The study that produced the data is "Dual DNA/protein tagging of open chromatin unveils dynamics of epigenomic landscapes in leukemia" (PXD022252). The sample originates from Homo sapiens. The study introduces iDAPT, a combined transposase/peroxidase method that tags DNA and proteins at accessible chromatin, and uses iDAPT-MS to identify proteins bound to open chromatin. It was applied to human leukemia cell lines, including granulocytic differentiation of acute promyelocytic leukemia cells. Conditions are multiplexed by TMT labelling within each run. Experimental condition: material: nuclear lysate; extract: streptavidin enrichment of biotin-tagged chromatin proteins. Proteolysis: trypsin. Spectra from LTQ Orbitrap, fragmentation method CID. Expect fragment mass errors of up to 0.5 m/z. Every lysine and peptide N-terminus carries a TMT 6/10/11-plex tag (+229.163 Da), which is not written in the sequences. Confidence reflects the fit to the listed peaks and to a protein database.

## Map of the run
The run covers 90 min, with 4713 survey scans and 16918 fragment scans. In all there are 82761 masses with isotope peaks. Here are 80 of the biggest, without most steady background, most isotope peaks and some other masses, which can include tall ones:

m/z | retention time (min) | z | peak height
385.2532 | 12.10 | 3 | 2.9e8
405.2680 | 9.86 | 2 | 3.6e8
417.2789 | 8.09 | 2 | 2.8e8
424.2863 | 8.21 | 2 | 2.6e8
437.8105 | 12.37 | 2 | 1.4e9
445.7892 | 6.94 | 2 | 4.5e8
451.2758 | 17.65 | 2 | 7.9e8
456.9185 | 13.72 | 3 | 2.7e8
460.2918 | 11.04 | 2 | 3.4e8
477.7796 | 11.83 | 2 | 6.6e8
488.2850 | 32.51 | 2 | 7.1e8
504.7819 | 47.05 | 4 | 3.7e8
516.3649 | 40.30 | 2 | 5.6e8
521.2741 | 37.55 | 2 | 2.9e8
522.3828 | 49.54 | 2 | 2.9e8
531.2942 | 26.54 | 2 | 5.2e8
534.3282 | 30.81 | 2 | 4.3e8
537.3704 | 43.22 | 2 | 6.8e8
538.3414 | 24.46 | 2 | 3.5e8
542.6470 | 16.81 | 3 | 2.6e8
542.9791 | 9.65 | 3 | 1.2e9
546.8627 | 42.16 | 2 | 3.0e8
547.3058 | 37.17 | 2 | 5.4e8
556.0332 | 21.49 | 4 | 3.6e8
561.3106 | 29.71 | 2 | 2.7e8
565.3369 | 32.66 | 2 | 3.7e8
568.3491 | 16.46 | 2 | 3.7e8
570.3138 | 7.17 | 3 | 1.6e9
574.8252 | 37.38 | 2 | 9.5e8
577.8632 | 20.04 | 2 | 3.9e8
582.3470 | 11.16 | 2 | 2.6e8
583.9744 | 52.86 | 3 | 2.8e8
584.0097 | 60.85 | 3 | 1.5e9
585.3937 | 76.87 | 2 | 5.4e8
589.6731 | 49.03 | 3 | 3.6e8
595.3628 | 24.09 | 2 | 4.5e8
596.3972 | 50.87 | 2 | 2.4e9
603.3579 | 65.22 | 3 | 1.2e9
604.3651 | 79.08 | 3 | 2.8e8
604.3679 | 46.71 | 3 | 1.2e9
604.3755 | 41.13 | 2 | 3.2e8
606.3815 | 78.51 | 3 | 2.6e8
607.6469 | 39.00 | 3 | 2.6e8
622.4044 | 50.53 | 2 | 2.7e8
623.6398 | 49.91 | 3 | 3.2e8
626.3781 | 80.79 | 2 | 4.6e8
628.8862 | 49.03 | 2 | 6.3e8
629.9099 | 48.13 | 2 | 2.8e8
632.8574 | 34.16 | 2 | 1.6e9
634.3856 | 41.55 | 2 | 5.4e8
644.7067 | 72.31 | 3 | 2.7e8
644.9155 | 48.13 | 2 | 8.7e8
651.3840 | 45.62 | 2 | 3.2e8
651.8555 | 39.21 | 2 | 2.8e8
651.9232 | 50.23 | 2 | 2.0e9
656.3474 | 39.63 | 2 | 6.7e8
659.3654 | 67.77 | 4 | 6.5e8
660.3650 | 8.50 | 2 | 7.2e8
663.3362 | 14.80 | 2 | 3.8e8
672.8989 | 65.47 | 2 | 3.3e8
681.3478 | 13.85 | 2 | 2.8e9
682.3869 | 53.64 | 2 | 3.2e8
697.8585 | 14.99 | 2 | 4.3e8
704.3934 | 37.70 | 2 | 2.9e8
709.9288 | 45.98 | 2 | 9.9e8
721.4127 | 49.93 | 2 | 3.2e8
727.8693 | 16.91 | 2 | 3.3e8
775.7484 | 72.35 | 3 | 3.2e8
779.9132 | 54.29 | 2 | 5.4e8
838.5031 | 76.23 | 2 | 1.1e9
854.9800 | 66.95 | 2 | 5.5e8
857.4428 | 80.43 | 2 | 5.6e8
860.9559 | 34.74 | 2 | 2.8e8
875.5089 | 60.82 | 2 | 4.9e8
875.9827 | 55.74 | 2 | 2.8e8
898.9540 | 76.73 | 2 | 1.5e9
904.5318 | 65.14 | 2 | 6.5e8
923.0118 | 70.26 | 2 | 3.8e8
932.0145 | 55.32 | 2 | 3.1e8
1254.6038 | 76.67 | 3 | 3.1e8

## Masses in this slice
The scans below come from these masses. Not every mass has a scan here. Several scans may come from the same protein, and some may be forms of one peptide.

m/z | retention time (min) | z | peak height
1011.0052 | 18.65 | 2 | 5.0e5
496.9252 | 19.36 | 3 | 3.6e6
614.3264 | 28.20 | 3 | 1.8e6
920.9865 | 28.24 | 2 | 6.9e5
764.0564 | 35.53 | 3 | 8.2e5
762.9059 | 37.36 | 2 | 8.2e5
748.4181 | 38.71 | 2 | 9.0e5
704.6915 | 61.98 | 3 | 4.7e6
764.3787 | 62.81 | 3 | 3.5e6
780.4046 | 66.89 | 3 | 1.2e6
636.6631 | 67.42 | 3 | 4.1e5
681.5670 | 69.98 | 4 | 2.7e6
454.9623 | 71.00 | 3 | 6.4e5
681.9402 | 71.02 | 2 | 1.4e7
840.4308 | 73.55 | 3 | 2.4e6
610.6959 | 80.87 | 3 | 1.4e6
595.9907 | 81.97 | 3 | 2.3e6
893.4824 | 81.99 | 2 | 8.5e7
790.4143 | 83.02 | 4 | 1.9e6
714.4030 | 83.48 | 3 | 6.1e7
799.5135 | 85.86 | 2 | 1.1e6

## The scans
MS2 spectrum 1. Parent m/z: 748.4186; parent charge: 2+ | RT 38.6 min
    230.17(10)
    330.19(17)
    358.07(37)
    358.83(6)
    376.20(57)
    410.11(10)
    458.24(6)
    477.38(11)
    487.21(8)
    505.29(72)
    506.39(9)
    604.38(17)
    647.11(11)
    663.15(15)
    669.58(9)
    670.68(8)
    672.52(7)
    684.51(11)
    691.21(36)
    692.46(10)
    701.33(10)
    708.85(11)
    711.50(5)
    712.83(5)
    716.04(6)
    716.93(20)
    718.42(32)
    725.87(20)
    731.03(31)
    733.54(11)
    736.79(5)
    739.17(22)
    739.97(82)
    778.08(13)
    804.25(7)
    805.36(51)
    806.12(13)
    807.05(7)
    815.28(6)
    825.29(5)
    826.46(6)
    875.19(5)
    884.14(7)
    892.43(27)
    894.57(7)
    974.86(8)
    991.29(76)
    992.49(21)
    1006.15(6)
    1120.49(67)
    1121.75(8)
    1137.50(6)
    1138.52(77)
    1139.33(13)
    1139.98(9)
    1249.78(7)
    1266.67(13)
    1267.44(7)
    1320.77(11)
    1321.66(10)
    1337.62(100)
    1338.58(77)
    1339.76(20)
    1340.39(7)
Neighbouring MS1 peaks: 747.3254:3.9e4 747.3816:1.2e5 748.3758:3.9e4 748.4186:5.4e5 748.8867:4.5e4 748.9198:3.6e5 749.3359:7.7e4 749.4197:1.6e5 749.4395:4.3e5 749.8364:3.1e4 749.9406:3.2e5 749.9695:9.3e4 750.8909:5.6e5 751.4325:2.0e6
Peak annotations: y1 at 376.20, y3 at 604.38, y4 at 718.42, y5 at 805.36, y6 at 991.29, y7 at 1138.52, b1 at 358.07, b3 at 691.21, b5 at 892.43, b7 at 1120.49, y4-NH3 at 701.33, b5-NH3 at 875.19, a1 at 330.19, a2 at 477.38, a3 at 663.15, b2-H2O or y2-H2O at 487.21, y2 or b2 at 505.29, p-H2O(2+) at 739.17, y7 M+1 at 1139.33
Peptide call: QFWSNVEK (confidence 99%)

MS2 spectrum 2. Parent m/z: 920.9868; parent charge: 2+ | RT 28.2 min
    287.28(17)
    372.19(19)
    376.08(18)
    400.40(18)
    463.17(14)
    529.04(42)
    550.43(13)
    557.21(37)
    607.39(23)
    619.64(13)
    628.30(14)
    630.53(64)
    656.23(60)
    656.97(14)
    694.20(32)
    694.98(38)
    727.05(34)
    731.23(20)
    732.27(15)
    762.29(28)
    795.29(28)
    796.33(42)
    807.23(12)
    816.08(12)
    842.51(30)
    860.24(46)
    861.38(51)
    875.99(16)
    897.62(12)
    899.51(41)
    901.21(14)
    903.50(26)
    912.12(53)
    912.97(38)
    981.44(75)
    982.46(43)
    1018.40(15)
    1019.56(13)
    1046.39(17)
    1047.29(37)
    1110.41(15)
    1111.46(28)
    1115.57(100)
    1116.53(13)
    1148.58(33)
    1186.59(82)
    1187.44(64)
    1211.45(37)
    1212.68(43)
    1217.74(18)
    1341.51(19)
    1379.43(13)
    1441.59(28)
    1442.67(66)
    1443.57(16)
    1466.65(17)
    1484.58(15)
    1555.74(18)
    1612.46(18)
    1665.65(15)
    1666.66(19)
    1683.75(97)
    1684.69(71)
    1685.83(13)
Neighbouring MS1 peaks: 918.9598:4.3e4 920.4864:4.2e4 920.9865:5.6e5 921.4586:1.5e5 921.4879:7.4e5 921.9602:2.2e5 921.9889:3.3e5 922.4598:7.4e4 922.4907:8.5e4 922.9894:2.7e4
Peak annotations: y1 at 376.08, y2 at 463.17, y3 at 550.43, y4 at 607.39, y5 at 694.20, y6 at 795.29, y7 at 981.44, y8 at 1110.41, y9 at 1211.45, y11 at 1441.59, b1 at 287.28, b5 at 731.23, b6 at 860.24, b7 at 1046.39, a2 at 372.19, a7 at 1018.40, p-H2O(2+) at 912.12, y7 M+1 at 982.46
Peptide call: GITETEWTSGSSK (confidence 99%)

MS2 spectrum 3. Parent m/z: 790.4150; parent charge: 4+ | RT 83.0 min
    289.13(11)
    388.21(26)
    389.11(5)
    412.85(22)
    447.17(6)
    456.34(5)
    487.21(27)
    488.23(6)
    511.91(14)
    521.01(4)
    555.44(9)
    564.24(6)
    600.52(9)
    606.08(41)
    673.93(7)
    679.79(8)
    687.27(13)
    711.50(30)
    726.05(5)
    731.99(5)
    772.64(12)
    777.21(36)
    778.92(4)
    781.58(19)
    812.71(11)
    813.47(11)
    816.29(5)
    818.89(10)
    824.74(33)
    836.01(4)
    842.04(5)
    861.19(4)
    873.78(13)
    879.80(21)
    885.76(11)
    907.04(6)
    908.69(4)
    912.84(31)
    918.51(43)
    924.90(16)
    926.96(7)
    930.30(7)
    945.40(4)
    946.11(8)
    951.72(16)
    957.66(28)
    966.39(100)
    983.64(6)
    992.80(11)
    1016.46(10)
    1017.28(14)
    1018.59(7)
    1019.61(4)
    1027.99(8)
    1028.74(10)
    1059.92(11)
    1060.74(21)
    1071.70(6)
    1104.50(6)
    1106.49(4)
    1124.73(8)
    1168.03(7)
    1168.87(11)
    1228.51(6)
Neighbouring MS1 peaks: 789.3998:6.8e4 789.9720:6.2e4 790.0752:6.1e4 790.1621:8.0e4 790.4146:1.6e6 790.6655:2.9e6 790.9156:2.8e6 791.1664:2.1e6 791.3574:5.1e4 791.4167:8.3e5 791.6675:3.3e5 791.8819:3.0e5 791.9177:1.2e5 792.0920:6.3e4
Peak annotations: y2 at 289.13, y3 at 388.21, y4 at 487.21, y5 at 600.52, y6 at 687.27, y8 at 930.30, y10 at 1104.50, y18(2+) at 966.39, y19(2+) at 1016.46, y20(2+) at 1059.92, y21(2+) at 1124.73, y22(2+) at 1168.03, b5 at 711.50, b6(2+) at 412.85, b10 at 1228.51, b16(2+) at 926.96, b17(2+) at 992.80, b18(2+) at 1027.99, b19(2+) at 1071.70, b17-H2O(2+) at 983.64, y3 M+1 at 389.11, y4 M+1 at 488.23
Peptide call: IDGPVISESTPIAETIMASSNESLVVNR (confidence 99%)

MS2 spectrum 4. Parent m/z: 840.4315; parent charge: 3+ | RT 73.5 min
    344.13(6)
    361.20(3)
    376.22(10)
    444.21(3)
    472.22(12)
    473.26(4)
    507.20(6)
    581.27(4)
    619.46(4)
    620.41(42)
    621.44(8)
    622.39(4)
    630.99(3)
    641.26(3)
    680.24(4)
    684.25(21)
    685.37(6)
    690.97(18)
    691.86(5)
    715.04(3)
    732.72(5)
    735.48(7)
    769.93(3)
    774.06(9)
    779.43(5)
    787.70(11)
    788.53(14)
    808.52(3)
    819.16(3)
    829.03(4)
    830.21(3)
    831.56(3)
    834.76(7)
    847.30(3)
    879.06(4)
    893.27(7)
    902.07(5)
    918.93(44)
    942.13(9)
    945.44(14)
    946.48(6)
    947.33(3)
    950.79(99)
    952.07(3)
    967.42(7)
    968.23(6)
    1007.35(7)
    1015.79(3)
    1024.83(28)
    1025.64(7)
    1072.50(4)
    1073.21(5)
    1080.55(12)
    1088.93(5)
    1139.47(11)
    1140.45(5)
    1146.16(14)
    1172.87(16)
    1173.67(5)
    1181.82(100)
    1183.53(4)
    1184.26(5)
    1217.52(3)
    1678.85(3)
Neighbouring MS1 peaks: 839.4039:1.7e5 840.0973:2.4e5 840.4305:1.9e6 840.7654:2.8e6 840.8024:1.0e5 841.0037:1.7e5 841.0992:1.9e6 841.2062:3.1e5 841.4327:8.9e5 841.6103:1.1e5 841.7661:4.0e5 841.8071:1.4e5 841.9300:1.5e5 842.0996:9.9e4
Peak annotations: no ion series assigned
Peptide call: no reliable match

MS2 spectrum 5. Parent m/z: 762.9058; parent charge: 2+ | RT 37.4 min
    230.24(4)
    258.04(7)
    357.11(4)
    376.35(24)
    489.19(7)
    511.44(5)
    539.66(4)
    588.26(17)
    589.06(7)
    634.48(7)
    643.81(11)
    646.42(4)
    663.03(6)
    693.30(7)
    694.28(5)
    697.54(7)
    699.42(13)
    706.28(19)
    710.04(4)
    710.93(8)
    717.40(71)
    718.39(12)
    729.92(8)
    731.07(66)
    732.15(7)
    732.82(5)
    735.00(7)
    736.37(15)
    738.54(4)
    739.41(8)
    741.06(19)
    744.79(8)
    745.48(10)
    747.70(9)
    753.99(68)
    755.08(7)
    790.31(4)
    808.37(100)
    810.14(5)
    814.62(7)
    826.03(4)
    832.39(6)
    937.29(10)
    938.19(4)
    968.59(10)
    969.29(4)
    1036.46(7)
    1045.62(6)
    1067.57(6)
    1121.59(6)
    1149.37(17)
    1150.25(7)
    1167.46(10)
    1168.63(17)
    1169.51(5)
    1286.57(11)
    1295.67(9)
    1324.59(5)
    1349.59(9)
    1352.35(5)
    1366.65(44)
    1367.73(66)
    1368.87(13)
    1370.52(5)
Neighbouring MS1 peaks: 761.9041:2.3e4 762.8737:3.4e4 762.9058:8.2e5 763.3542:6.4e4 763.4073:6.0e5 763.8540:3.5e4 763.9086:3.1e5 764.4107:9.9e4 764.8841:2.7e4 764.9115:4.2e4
Peak annotations: no ion series assigned
Peptide call: no peptide assigned

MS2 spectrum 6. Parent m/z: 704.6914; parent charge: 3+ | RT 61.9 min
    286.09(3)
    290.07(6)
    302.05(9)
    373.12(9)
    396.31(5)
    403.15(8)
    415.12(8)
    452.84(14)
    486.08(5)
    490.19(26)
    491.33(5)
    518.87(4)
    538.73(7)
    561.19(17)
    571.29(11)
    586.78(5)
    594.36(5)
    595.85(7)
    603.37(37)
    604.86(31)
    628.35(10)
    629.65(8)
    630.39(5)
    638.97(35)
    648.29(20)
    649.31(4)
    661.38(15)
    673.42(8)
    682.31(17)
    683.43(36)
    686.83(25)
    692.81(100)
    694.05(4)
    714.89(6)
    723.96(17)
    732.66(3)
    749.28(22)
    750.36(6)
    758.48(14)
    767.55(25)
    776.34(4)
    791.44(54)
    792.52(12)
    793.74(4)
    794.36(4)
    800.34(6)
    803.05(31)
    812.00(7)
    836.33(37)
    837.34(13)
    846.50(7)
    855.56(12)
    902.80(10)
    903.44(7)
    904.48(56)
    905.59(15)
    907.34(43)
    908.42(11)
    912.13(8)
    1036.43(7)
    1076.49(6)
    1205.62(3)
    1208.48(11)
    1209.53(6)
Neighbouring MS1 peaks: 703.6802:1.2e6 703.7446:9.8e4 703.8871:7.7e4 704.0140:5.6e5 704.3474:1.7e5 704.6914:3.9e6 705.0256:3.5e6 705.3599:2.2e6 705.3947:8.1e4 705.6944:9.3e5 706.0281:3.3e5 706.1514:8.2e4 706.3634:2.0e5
Peak annotations: y2 at 290.07, y3 at 403.15, y4 at 490.19, y5 at 561.19, y6 at 648.29, y7 at 749.28, y8 at 836.33, y9 at 907.34, y10 at 1036.43, y10(2+) at 518.87, y12 at 1208.48, y12(2+) at 604.86, y13(2+) at 661.38, b3 at 571.29, b4 at 628.35, b5 at 791.44, b6 at 904.48, b6(2+) at 452.84, b8 at 1076.49, b9 at 1205.62, b9(2+) at 603.37, b10(2+) at 638.97, b11(2+) at 682.31, b13(2+) at 776.34, b14(2+) at 812.00, b15(2+) at 855.56, b16(2+) at 912.13, y12-H2O(2+) at 595.85, b9-H2O(2+) at 594.36, b11-H2O(2+) at 673.42, b12-H2O(2+) at 723.96, b13-H2O(2+) at 767.55, b14-H2O(2+) at 803.05, b15-H2O(2+) at 846.50, b16-H2O(2+) at 902.80, y4 M+1 at 491.33, y6 M+1 at 649.31, y7 M+1 at 750.36, b5 M+1 at 792.52, y8 M+1 at 837.34, b6 M+1 at 905.59, y9 M+1 at 908.42, y12 M+1 at 1209.53
Peptide call: DLLGYLN(+0.98)GEASTSASIDR (confidence 95%)

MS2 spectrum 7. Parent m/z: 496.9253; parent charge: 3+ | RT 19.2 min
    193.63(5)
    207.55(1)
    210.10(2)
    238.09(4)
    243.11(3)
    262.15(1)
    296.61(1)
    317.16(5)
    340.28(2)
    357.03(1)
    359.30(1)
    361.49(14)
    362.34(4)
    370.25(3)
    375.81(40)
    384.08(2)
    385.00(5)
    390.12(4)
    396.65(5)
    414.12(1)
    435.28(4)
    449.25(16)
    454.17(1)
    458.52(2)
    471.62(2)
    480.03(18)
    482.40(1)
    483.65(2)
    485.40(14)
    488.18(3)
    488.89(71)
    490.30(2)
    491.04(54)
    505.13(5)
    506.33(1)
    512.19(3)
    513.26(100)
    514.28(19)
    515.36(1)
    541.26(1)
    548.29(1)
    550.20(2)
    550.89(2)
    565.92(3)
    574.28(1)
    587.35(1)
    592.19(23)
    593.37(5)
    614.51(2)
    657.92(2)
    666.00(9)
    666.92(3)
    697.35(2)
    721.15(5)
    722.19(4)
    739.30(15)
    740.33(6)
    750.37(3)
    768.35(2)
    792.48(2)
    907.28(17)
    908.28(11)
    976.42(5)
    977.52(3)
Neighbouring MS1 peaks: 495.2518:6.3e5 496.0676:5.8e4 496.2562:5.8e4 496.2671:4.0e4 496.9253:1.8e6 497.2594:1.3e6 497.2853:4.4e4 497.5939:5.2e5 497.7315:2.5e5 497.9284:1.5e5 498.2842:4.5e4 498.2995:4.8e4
Peak annotations: y3 at 390.12, y4 at 505.13, y5 at 592.19, y6 at 739.30, y6(2+) at 370.25, y9 at 976.42, y9(2+) at 488.89, b1 at 317.16, b3 at 513.26, b6 at 750.37, b6(2+) at 375.81, b7(2+) at 449.25, y4-NH3 at 488.18, y7-H2O(2+) at 396.65, a3 at 485.40, y9-H2O(2+) or y9-NH3(2+) at 480.03, p-H2O(3+) at 491.04, y4 M+1 at 506.33, b3 M+1 at 514.28, y5 M+1 at 593.37, y6 M+1 at 740.33, y9 M+1 at 977.52
Peptide call: SPVPS(-18.01)AFSDQSR (confidence 75%)

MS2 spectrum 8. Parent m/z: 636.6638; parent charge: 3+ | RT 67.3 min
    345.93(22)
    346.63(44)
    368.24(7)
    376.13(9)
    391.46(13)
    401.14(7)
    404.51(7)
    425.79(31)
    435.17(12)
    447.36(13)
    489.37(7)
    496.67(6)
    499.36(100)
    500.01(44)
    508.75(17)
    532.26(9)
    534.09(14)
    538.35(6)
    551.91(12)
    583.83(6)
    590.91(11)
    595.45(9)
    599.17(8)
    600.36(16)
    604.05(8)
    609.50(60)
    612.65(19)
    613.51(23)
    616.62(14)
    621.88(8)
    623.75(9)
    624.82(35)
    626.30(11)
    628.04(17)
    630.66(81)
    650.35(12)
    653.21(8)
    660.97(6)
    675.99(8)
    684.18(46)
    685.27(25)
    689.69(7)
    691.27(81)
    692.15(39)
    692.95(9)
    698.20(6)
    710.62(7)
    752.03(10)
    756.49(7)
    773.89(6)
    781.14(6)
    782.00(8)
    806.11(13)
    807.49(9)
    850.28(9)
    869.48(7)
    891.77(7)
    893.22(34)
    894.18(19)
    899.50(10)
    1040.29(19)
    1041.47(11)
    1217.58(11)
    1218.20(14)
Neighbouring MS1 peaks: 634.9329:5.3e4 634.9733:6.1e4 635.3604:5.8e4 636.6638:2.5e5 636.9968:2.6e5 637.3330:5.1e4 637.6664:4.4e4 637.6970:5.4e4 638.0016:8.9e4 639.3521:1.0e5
Peak annotations: y4 at 345.93, y7 at 691.27, y8 at 806.11, y9 at 893.22, y10 at 1040.29, y12(2+) at 612.65, y14(2+) at 698.20, b5 at 684.18, b6 at 781.14, b9(2+) at 551.91, b10 at 1217.58, b10(2+) at 609.50, b13(2+) at 782.00, b7-H2O at 850.28, b8-H2O(2+) at 499.36, b10-H2O(2+) at 600.36, y9(2+) or y5 at 447.36, p-H2O(3+) at 630.66, b5 M+1 at 685.27, y7 M+1 at 692.15, y9 M+1 at 894.18, y10 M+1 at 1041.47
Peptide call: LGLGNPSFSDPFTGGGR (confidence 99%)

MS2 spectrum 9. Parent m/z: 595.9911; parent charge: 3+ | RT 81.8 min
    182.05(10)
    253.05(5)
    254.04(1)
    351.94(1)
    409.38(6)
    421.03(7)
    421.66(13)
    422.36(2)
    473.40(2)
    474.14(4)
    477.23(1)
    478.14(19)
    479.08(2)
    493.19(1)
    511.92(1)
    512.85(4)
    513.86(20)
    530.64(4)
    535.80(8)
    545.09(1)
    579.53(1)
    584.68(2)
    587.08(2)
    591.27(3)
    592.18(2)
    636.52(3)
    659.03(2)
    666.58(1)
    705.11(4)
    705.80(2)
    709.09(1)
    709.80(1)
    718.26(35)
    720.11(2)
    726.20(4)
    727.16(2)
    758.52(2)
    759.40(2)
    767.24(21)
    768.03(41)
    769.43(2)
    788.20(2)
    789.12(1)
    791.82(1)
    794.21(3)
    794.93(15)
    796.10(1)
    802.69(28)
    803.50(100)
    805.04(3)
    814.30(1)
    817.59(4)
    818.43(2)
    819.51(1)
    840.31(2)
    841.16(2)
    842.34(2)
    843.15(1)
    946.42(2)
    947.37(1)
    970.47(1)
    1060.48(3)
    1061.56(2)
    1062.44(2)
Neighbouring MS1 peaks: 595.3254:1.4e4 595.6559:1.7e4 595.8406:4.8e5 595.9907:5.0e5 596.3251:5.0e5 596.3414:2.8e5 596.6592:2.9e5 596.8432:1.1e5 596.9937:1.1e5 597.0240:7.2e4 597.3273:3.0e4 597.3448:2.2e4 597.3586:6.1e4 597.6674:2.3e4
Peak annotations: y1 at 182.05, y2 at 253.05, y7 at 726.20, b5 at 817.59, b7 at 1060.48, b7(2+) at 530.64, b10(2+) at 636.52, b12(2+) at 767.24, b13(2+) at 802.69, b4 or b11(2+) at 718.26, y7 M+1 at 727.16, b5 M+1 at 818.43, b7 M+1 at 1061.56
Peptide call: LVYLVENPGGYVAY (confidence 90%)

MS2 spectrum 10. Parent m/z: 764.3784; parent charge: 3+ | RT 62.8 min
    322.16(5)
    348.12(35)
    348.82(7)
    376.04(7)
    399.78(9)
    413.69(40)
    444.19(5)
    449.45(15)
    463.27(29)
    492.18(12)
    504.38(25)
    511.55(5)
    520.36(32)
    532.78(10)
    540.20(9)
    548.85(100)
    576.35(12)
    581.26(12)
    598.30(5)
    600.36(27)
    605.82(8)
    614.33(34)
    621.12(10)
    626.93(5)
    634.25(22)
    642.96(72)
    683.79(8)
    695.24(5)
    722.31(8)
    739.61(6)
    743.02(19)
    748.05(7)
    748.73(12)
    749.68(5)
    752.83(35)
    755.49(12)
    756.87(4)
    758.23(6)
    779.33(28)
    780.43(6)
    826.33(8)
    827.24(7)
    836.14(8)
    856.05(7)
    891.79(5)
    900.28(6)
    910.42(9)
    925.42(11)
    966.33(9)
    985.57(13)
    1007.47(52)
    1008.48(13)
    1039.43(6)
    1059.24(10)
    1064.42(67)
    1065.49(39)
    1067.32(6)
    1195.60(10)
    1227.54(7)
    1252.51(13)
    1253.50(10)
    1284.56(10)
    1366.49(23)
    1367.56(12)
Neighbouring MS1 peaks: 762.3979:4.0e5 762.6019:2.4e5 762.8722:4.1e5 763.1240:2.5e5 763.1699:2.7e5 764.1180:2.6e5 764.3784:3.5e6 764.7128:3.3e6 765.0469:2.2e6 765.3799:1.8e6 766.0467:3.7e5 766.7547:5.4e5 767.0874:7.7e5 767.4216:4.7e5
Peak annotations: y2 at 322.16, y4 at 492.18, y5 at 621.12, y6 at 722.31, y7 at 779.33, y8 at 910.42, y9 at 1007.47, y9(2+) at 504.38, y10 at 1064.42, y10(2+) at 532.78, y11 at 1195.60, y11(2+) at 598.30, y12 at 1252.51, y12(2+) at 626.93, y13 at 1366.49, y13(2+) at 683.79, y16(2+) at 856.05, b2 at 444.19, b3 at 581.26, b4 at 695.24, b4(2+) at 348.12, b5 at 826.33, b5(2+) at 413.69, b6 at 925.42, b6(2+) at 463.27, b7 at 1039.43, b7(2+) at 520.36, b8(2+) at 548.85, b9 at 1227.54, b9(2+) at 614.33, b10 at 1284.56, b10(2+) at 642.96, b12(2+) at 756.87, b14(2+) at 836.14, b15(2+) at 900.28, b17(2+) at 985.57, b18(2+) at 1059.24, b10-NH3(2+) or b10-H2O(2+) at 634.25, y18-NH3(2+) or y18-H2O(2+) at 966.33, y7 M+1 at 780.43, y9 M+1 at 1008.48, y10 M+1 at 1065.49, y12 M+1 at 1253.50, y13 M+1 at 1367.56
Peptide call: LTHNMVNGMGPMGTEGLFR (confidence 99%)

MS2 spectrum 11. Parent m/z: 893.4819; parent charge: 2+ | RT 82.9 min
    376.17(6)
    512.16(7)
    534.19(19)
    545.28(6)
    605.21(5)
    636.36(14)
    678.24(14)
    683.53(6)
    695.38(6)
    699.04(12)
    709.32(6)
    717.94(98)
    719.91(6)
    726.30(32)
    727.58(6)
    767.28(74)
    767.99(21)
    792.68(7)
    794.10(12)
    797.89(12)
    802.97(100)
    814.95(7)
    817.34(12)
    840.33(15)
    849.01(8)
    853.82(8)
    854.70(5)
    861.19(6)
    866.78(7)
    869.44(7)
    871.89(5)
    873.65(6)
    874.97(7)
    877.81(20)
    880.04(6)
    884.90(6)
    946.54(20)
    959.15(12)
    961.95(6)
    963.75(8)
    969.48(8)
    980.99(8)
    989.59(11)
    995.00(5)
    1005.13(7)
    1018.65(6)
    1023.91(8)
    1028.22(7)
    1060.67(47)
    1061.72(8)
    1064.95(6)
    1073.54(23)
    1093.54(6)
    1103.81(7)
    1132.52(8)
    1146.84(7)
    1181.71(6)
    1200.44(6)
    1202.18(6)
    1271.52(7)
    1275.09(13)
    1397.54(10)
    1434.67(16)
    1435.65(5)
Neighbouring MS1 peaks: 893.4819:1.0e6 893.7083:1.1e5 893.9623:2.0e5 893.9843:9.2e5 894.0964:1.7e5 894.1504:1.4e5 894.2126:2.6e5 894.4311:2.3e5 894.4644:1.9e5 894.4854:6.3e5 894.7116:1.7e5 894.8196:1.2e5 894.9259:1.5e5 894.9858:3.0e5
Peak annotations: y7 at 726.30, y8 at 840.33, y9 at 969.48, b3 at 605.21, b6 at 946.54, b7 at 1060.67, b11 at 1434.67, b7 M+1 at 1061.72, b11 M+1 at 1435.65
Peptide call: LVYLVENPGGYVAY (confidence 90%)

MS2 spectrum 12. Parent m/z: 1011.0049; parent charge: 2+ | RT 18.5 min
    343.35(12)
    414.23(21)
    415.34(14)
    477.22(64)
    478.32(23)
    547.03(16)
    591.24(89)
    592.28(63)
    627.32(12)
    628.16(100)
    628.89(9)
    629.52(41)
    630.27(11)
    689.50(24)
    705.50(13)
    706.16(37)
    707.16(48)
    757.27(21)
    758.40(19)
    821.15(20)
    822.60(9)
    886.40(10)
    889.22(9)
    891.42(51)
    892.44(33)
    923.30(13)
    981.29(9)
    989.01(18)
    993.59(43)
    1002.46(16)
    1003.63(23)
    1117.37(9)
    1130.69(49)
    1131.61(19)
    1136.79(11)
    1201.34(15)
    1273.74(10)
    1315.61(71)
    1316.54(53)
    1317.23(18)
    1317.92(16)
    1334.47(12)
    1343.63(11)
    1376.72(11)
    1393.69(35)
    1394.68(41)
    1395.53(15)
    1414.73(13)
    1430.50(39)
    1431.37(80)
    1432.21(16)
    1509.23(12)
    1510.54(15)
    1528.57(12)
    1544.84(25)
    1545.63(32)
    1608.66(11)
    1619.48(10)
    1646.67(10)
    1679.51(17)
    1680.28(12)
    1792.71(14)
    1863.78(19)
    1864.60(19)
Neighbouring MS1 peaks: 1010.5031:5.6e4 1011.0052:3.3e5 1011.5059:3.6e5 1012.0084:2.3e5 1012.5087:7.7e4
Peak annotations: y2 at 477.22, y3 at 591.24, y4 at 705.50, y6 at 891.42, y10 at 1393.69, b1 at 343.35, b2 at 414.23, b4 at 628.16, b5 at 757.27, b6 at 886.40, b8 at 1130.69, b9 at 1201.34, b11 at 1430.50, b12 at 1544.84, y2 M+1 at 478.32, y6 M+1 at 892.44, b8 M+1 at 1131.61
Peptide call: LAVDEEEN(+0.98)ADNNTK (confidence 45%); LAVDEEENADN(+0.98)NTK (confidence 40%); LAVDEEENADNN(+0.98)TK (confidence 10%)
Same sequence; the site is what is uncertain.

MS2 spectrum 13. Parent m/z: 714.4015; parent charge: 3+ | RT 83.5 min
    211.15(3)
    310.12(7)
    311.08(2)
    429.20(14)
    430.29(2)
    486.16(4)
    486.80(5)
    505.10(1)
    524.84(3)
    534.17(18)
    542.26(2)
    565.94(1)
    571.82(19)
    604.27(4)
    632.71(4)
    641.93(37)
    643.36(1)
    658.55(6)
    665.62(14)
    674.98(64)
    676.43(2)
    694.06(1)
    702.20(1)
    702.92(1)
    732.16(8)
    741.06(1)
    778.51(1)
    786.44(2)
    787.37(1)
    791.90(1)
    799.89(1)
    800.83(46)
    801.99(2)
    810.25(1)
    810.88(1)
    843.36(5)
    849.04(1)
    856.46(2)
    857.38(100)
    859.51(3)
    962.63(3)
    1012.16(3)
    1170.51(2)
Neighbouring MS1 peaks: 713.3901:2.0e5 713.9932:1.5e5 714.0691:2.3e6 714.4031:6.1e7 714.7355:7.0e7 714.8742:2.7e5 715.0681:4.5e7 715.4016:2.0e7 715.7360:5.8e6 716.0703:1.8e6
Peak annotations: y4 at 429.20, b6(2+) at 486.16, b9(2+) at 658.55, b10(2+) at 732.16, b11(2+) at 800.83, b11(3+) at 534.17, b12(2+) at 857.38, b12(3+) at 571.82, b13(3+) at 604.27, b14(3+) at 641.93, b15(3+) at 674.98, y4 M+1 at 430.29
Peptide call: RPLIFDTNEFHIPLVT (confidence 90%)

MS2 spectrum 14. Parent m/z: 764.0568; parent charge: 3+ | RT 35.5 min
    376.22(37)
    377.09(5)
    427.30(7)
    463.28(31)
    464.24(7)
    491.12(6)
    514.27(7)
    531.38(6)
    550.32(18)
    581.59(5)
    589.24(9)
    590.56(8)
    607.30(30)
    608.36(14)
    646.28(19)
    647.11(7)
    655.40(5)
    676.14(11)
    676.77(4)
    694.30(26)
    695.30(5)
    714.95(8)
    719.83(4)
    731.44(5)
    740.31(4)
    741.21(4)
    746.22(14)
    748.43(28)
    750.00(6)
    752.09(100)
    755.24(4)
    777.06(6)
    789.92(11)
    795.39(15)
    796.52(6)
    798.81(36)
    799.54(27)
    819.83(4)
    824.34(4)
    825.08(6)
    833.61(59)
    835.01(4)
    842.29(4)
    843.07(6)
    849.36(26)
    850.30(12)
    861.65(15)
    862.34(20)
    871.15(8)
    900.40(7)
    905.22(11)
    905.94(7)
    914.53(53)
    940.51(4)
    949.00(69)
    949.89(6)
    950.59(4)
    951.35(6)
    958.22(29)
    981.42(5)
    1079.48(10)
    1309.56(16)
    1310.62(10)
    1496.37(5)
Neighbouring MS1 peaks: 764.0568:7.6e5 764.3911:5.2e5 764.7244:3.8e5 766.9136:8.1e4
Relative to scan 2, this peptide measures about 449.19 Da heavier. The peaks in common include that scan's y1, y2, y3, y4, y5, y6 and y7. Moved by the same mass: scan 2's b6 to 1309.56 (b10 here).
Peak annotations: y1 at 376.22, y2 at 463.28, y3 at 550.32, y4 at 607.30, y5 at 694.30, y6 at 795.39, y7 at 981.42, y7(2+) at 491.12, b6 at 849.36, b7 at 950.59, b8 at 1079.48, b10 at 1309.56, b10(2+) at 655.40, b11(2+) at 748.43, b12(2+) at 798.81, b14(2+) at 871.15, b15(2+) at 914.53, b16(2+) at 958.22, y4-H2O at 589.24, y16-H2O(2+) at 940.51, b8-H2O(2+) at 531.38, b10-H2O(2+) at 646.28, b12-H2O(2+) at 789.92, b16-H2O(2+) at 949.00, b13-H2O(2+) or y14-NH3(2+) at 833.61, b14-H2O(2+) or b14-NH3(2+) at 862.34, y1 M+1 at 377.09, y2 M+1 at 464.24, y5 M+1 at 695.30, y6 M+1 at 796.52, b6 M+1 at 850.30, b10 M+1 at 1310.62
Peptide call: YSQAGITETEWTSGSSK (confidence 99%)

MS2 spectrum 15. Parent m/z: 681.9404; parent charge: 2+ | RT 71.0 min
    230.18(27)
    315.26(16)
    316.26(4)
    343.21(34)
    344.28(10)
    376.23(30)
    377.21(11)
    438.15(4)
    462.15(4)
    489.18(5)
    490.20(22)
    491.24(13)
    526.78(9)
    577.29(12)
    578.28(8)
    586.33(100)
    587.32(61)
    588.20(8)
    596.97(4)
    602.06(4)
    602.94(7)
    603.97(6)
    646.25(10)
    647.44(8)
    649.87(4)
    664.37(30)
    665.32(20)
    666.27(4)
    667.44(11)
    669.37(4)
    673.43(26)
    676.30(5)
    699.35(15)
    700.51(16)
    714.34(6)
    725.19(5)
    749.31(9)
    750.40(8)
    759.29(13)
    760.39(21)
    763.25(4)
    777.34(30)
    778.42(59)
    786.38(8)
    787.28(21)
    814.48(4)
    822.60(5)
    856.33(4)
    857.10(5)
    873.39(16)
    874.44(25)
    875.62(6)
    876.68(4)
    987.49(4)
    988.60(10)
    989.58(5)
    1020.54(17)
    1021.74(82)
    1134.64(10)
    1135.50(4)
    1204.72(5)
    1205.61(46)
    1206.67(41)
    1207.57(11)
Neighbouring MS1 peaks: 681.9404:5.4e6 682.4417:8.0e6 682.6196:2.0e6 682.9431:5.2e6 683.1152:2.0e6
Peak annotations: y1 at 376.23, y2 at 489.18, y3 at 586.33, y4 at 699.35, y5 at 786.38, y6 at 873.39, y7 at 1020.54, b1 at 343.21, b2 at 490.20, b3 at 577.29, b4 at 664.37, b5 at 777.34, b6 at 874.44, b7 at 987.49, b4-H2O at 646.25, b5-H2O at 759.29, a1 at 315.26, a2 at 462.15, y1 M+1 at 377.21, b6 M+1 at 875.62
Peptide call: IFSSLPLK (confidence 99%)

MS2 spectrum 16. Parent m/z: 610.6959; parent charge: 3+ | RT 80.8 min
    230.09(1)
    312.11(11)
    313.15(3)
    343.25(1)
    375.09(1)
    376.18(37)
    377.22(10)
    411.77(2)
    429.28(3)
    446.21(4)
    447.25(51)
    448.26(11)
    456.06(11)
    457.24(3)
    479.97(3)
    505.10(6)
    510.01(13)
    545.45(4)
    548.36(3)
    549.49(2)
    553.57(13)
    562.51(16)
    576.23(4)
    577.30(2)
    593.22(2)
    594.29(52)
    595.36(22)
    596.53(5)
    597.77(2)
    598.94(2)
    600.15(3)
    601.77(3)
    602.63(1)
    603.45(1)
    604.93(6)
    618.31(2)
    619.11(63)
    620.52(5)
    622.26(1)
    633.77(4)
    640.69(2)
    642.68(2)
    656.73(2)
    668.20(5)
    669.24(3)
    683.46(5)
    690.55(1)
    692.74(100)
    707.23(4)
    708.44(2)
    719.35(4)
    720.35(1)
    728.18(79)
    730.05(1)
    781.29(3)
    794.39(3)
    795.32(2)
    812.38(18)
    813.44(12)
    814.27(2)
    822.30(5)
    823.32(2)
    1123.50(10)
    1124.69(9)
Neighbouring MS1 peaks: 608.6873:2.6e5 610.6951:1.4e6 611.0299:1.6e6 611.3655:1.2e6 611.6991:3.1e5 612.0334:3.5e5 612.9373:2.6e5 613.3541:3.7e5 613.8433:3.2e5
Peak annotations: y1 at 376.18, y2 at 447.25, y3 at 594.29, y5 at 822.30, y7(2+) at 510.01, b4 at 668.20, b6 at 812.38, b9 at 1123.50, b9(2+) at 562.51, b10(2+) at 619.11, b11(2+) at 692.74, b12(2+) at 728.18, y2-H2O at 429.28, y3-H2O at 576.23, b6-H2O at 794.39, b7-H2O(2+) at 446.21, b11-H2O(2+) at 683.46, y8(2+) or b9-H2O(2+) at 553.57, y1 M+1 at 377.22, y2 M+1 at 448.26, y3 M+1 at 595.36, b6 M+1 at 813.44, y5 M+1 at 823.32
Peptide call: LLPDGSPVDIFAK (confidence 99%)

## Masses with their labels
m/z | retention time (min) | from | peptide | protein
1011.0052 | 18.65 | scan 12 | LAVDEEEN(+0.98)ADNNTK (site uncertain) | TFRC
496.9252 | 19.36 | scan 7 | SPVPS(-18.01)AFSDQSR (uncertain) | SRRM2, if the peptide is right
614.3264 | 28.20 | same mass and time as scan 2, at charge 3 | GITETEWTSGSSK | TMPO
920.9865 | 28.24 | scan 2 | GITETEWTSGSSK | TMPO
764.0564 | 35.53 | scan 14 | YSQAGITETEWTSGSSK | TMPO
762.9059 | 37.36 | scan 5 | no label | -
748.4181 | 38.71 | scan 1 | QFWSNVEK | SRCAP
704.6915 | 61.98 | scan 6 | DLLGYLN(+0.98)GEASTSASIDR | CDC73
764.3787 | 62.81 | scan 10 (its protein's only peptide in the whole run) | LTHNMVNGMGPMGTEGLFR | ATR (rests on one peptide)
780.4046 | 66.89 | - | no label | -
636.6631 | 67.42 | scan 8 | LGLGNPSFSDPFTGGGR | PLAA
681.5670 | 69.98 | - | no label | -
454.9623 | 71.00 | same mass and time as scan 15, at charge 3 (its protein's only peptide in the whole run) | IFSSLPLK | RESF1 (rests on one peptide)
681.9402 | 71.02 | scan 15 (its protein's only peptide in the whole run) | IFSSLPLK | RESF1 (rests on one peptide)
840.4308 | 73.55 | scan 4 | no label | -
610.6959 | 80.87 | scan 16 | LLPDGSPVDIFAK | CDC73
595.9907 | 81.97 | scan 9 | LVYLVENPGGYVAY | TFRC
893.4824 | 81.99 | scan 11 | LVYLVENPGGYVAY | TFRC
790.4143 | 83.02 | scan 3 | IDGPVISESTPIAETIMASSNESLVVNR | TMPO
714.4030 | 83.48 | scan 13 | RPLIFDTNEFHIPLVT | POLR3A
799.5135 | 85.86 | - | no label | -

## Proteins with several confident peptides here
- Scans 2, 3 and 14: 3 peptides of Lamina-associated polypeptide 2, isoforms beta/gamma (TMPO, P42167). These scans cover residues 223-239 and 270-297 of its 454 residues.
- Scans 6 and 16: 2 peptides of Parafibromin (CDC73, Q6P1J9). These scans cover residues 93-110 and 460-472 of its 531 residues.
- Scans 9, 11 and 12: 2 peptides of Transferrin receptor protein 1 (TFRC, P02786). These scans cover residues 40-53 and 209-222 of its 760 residues.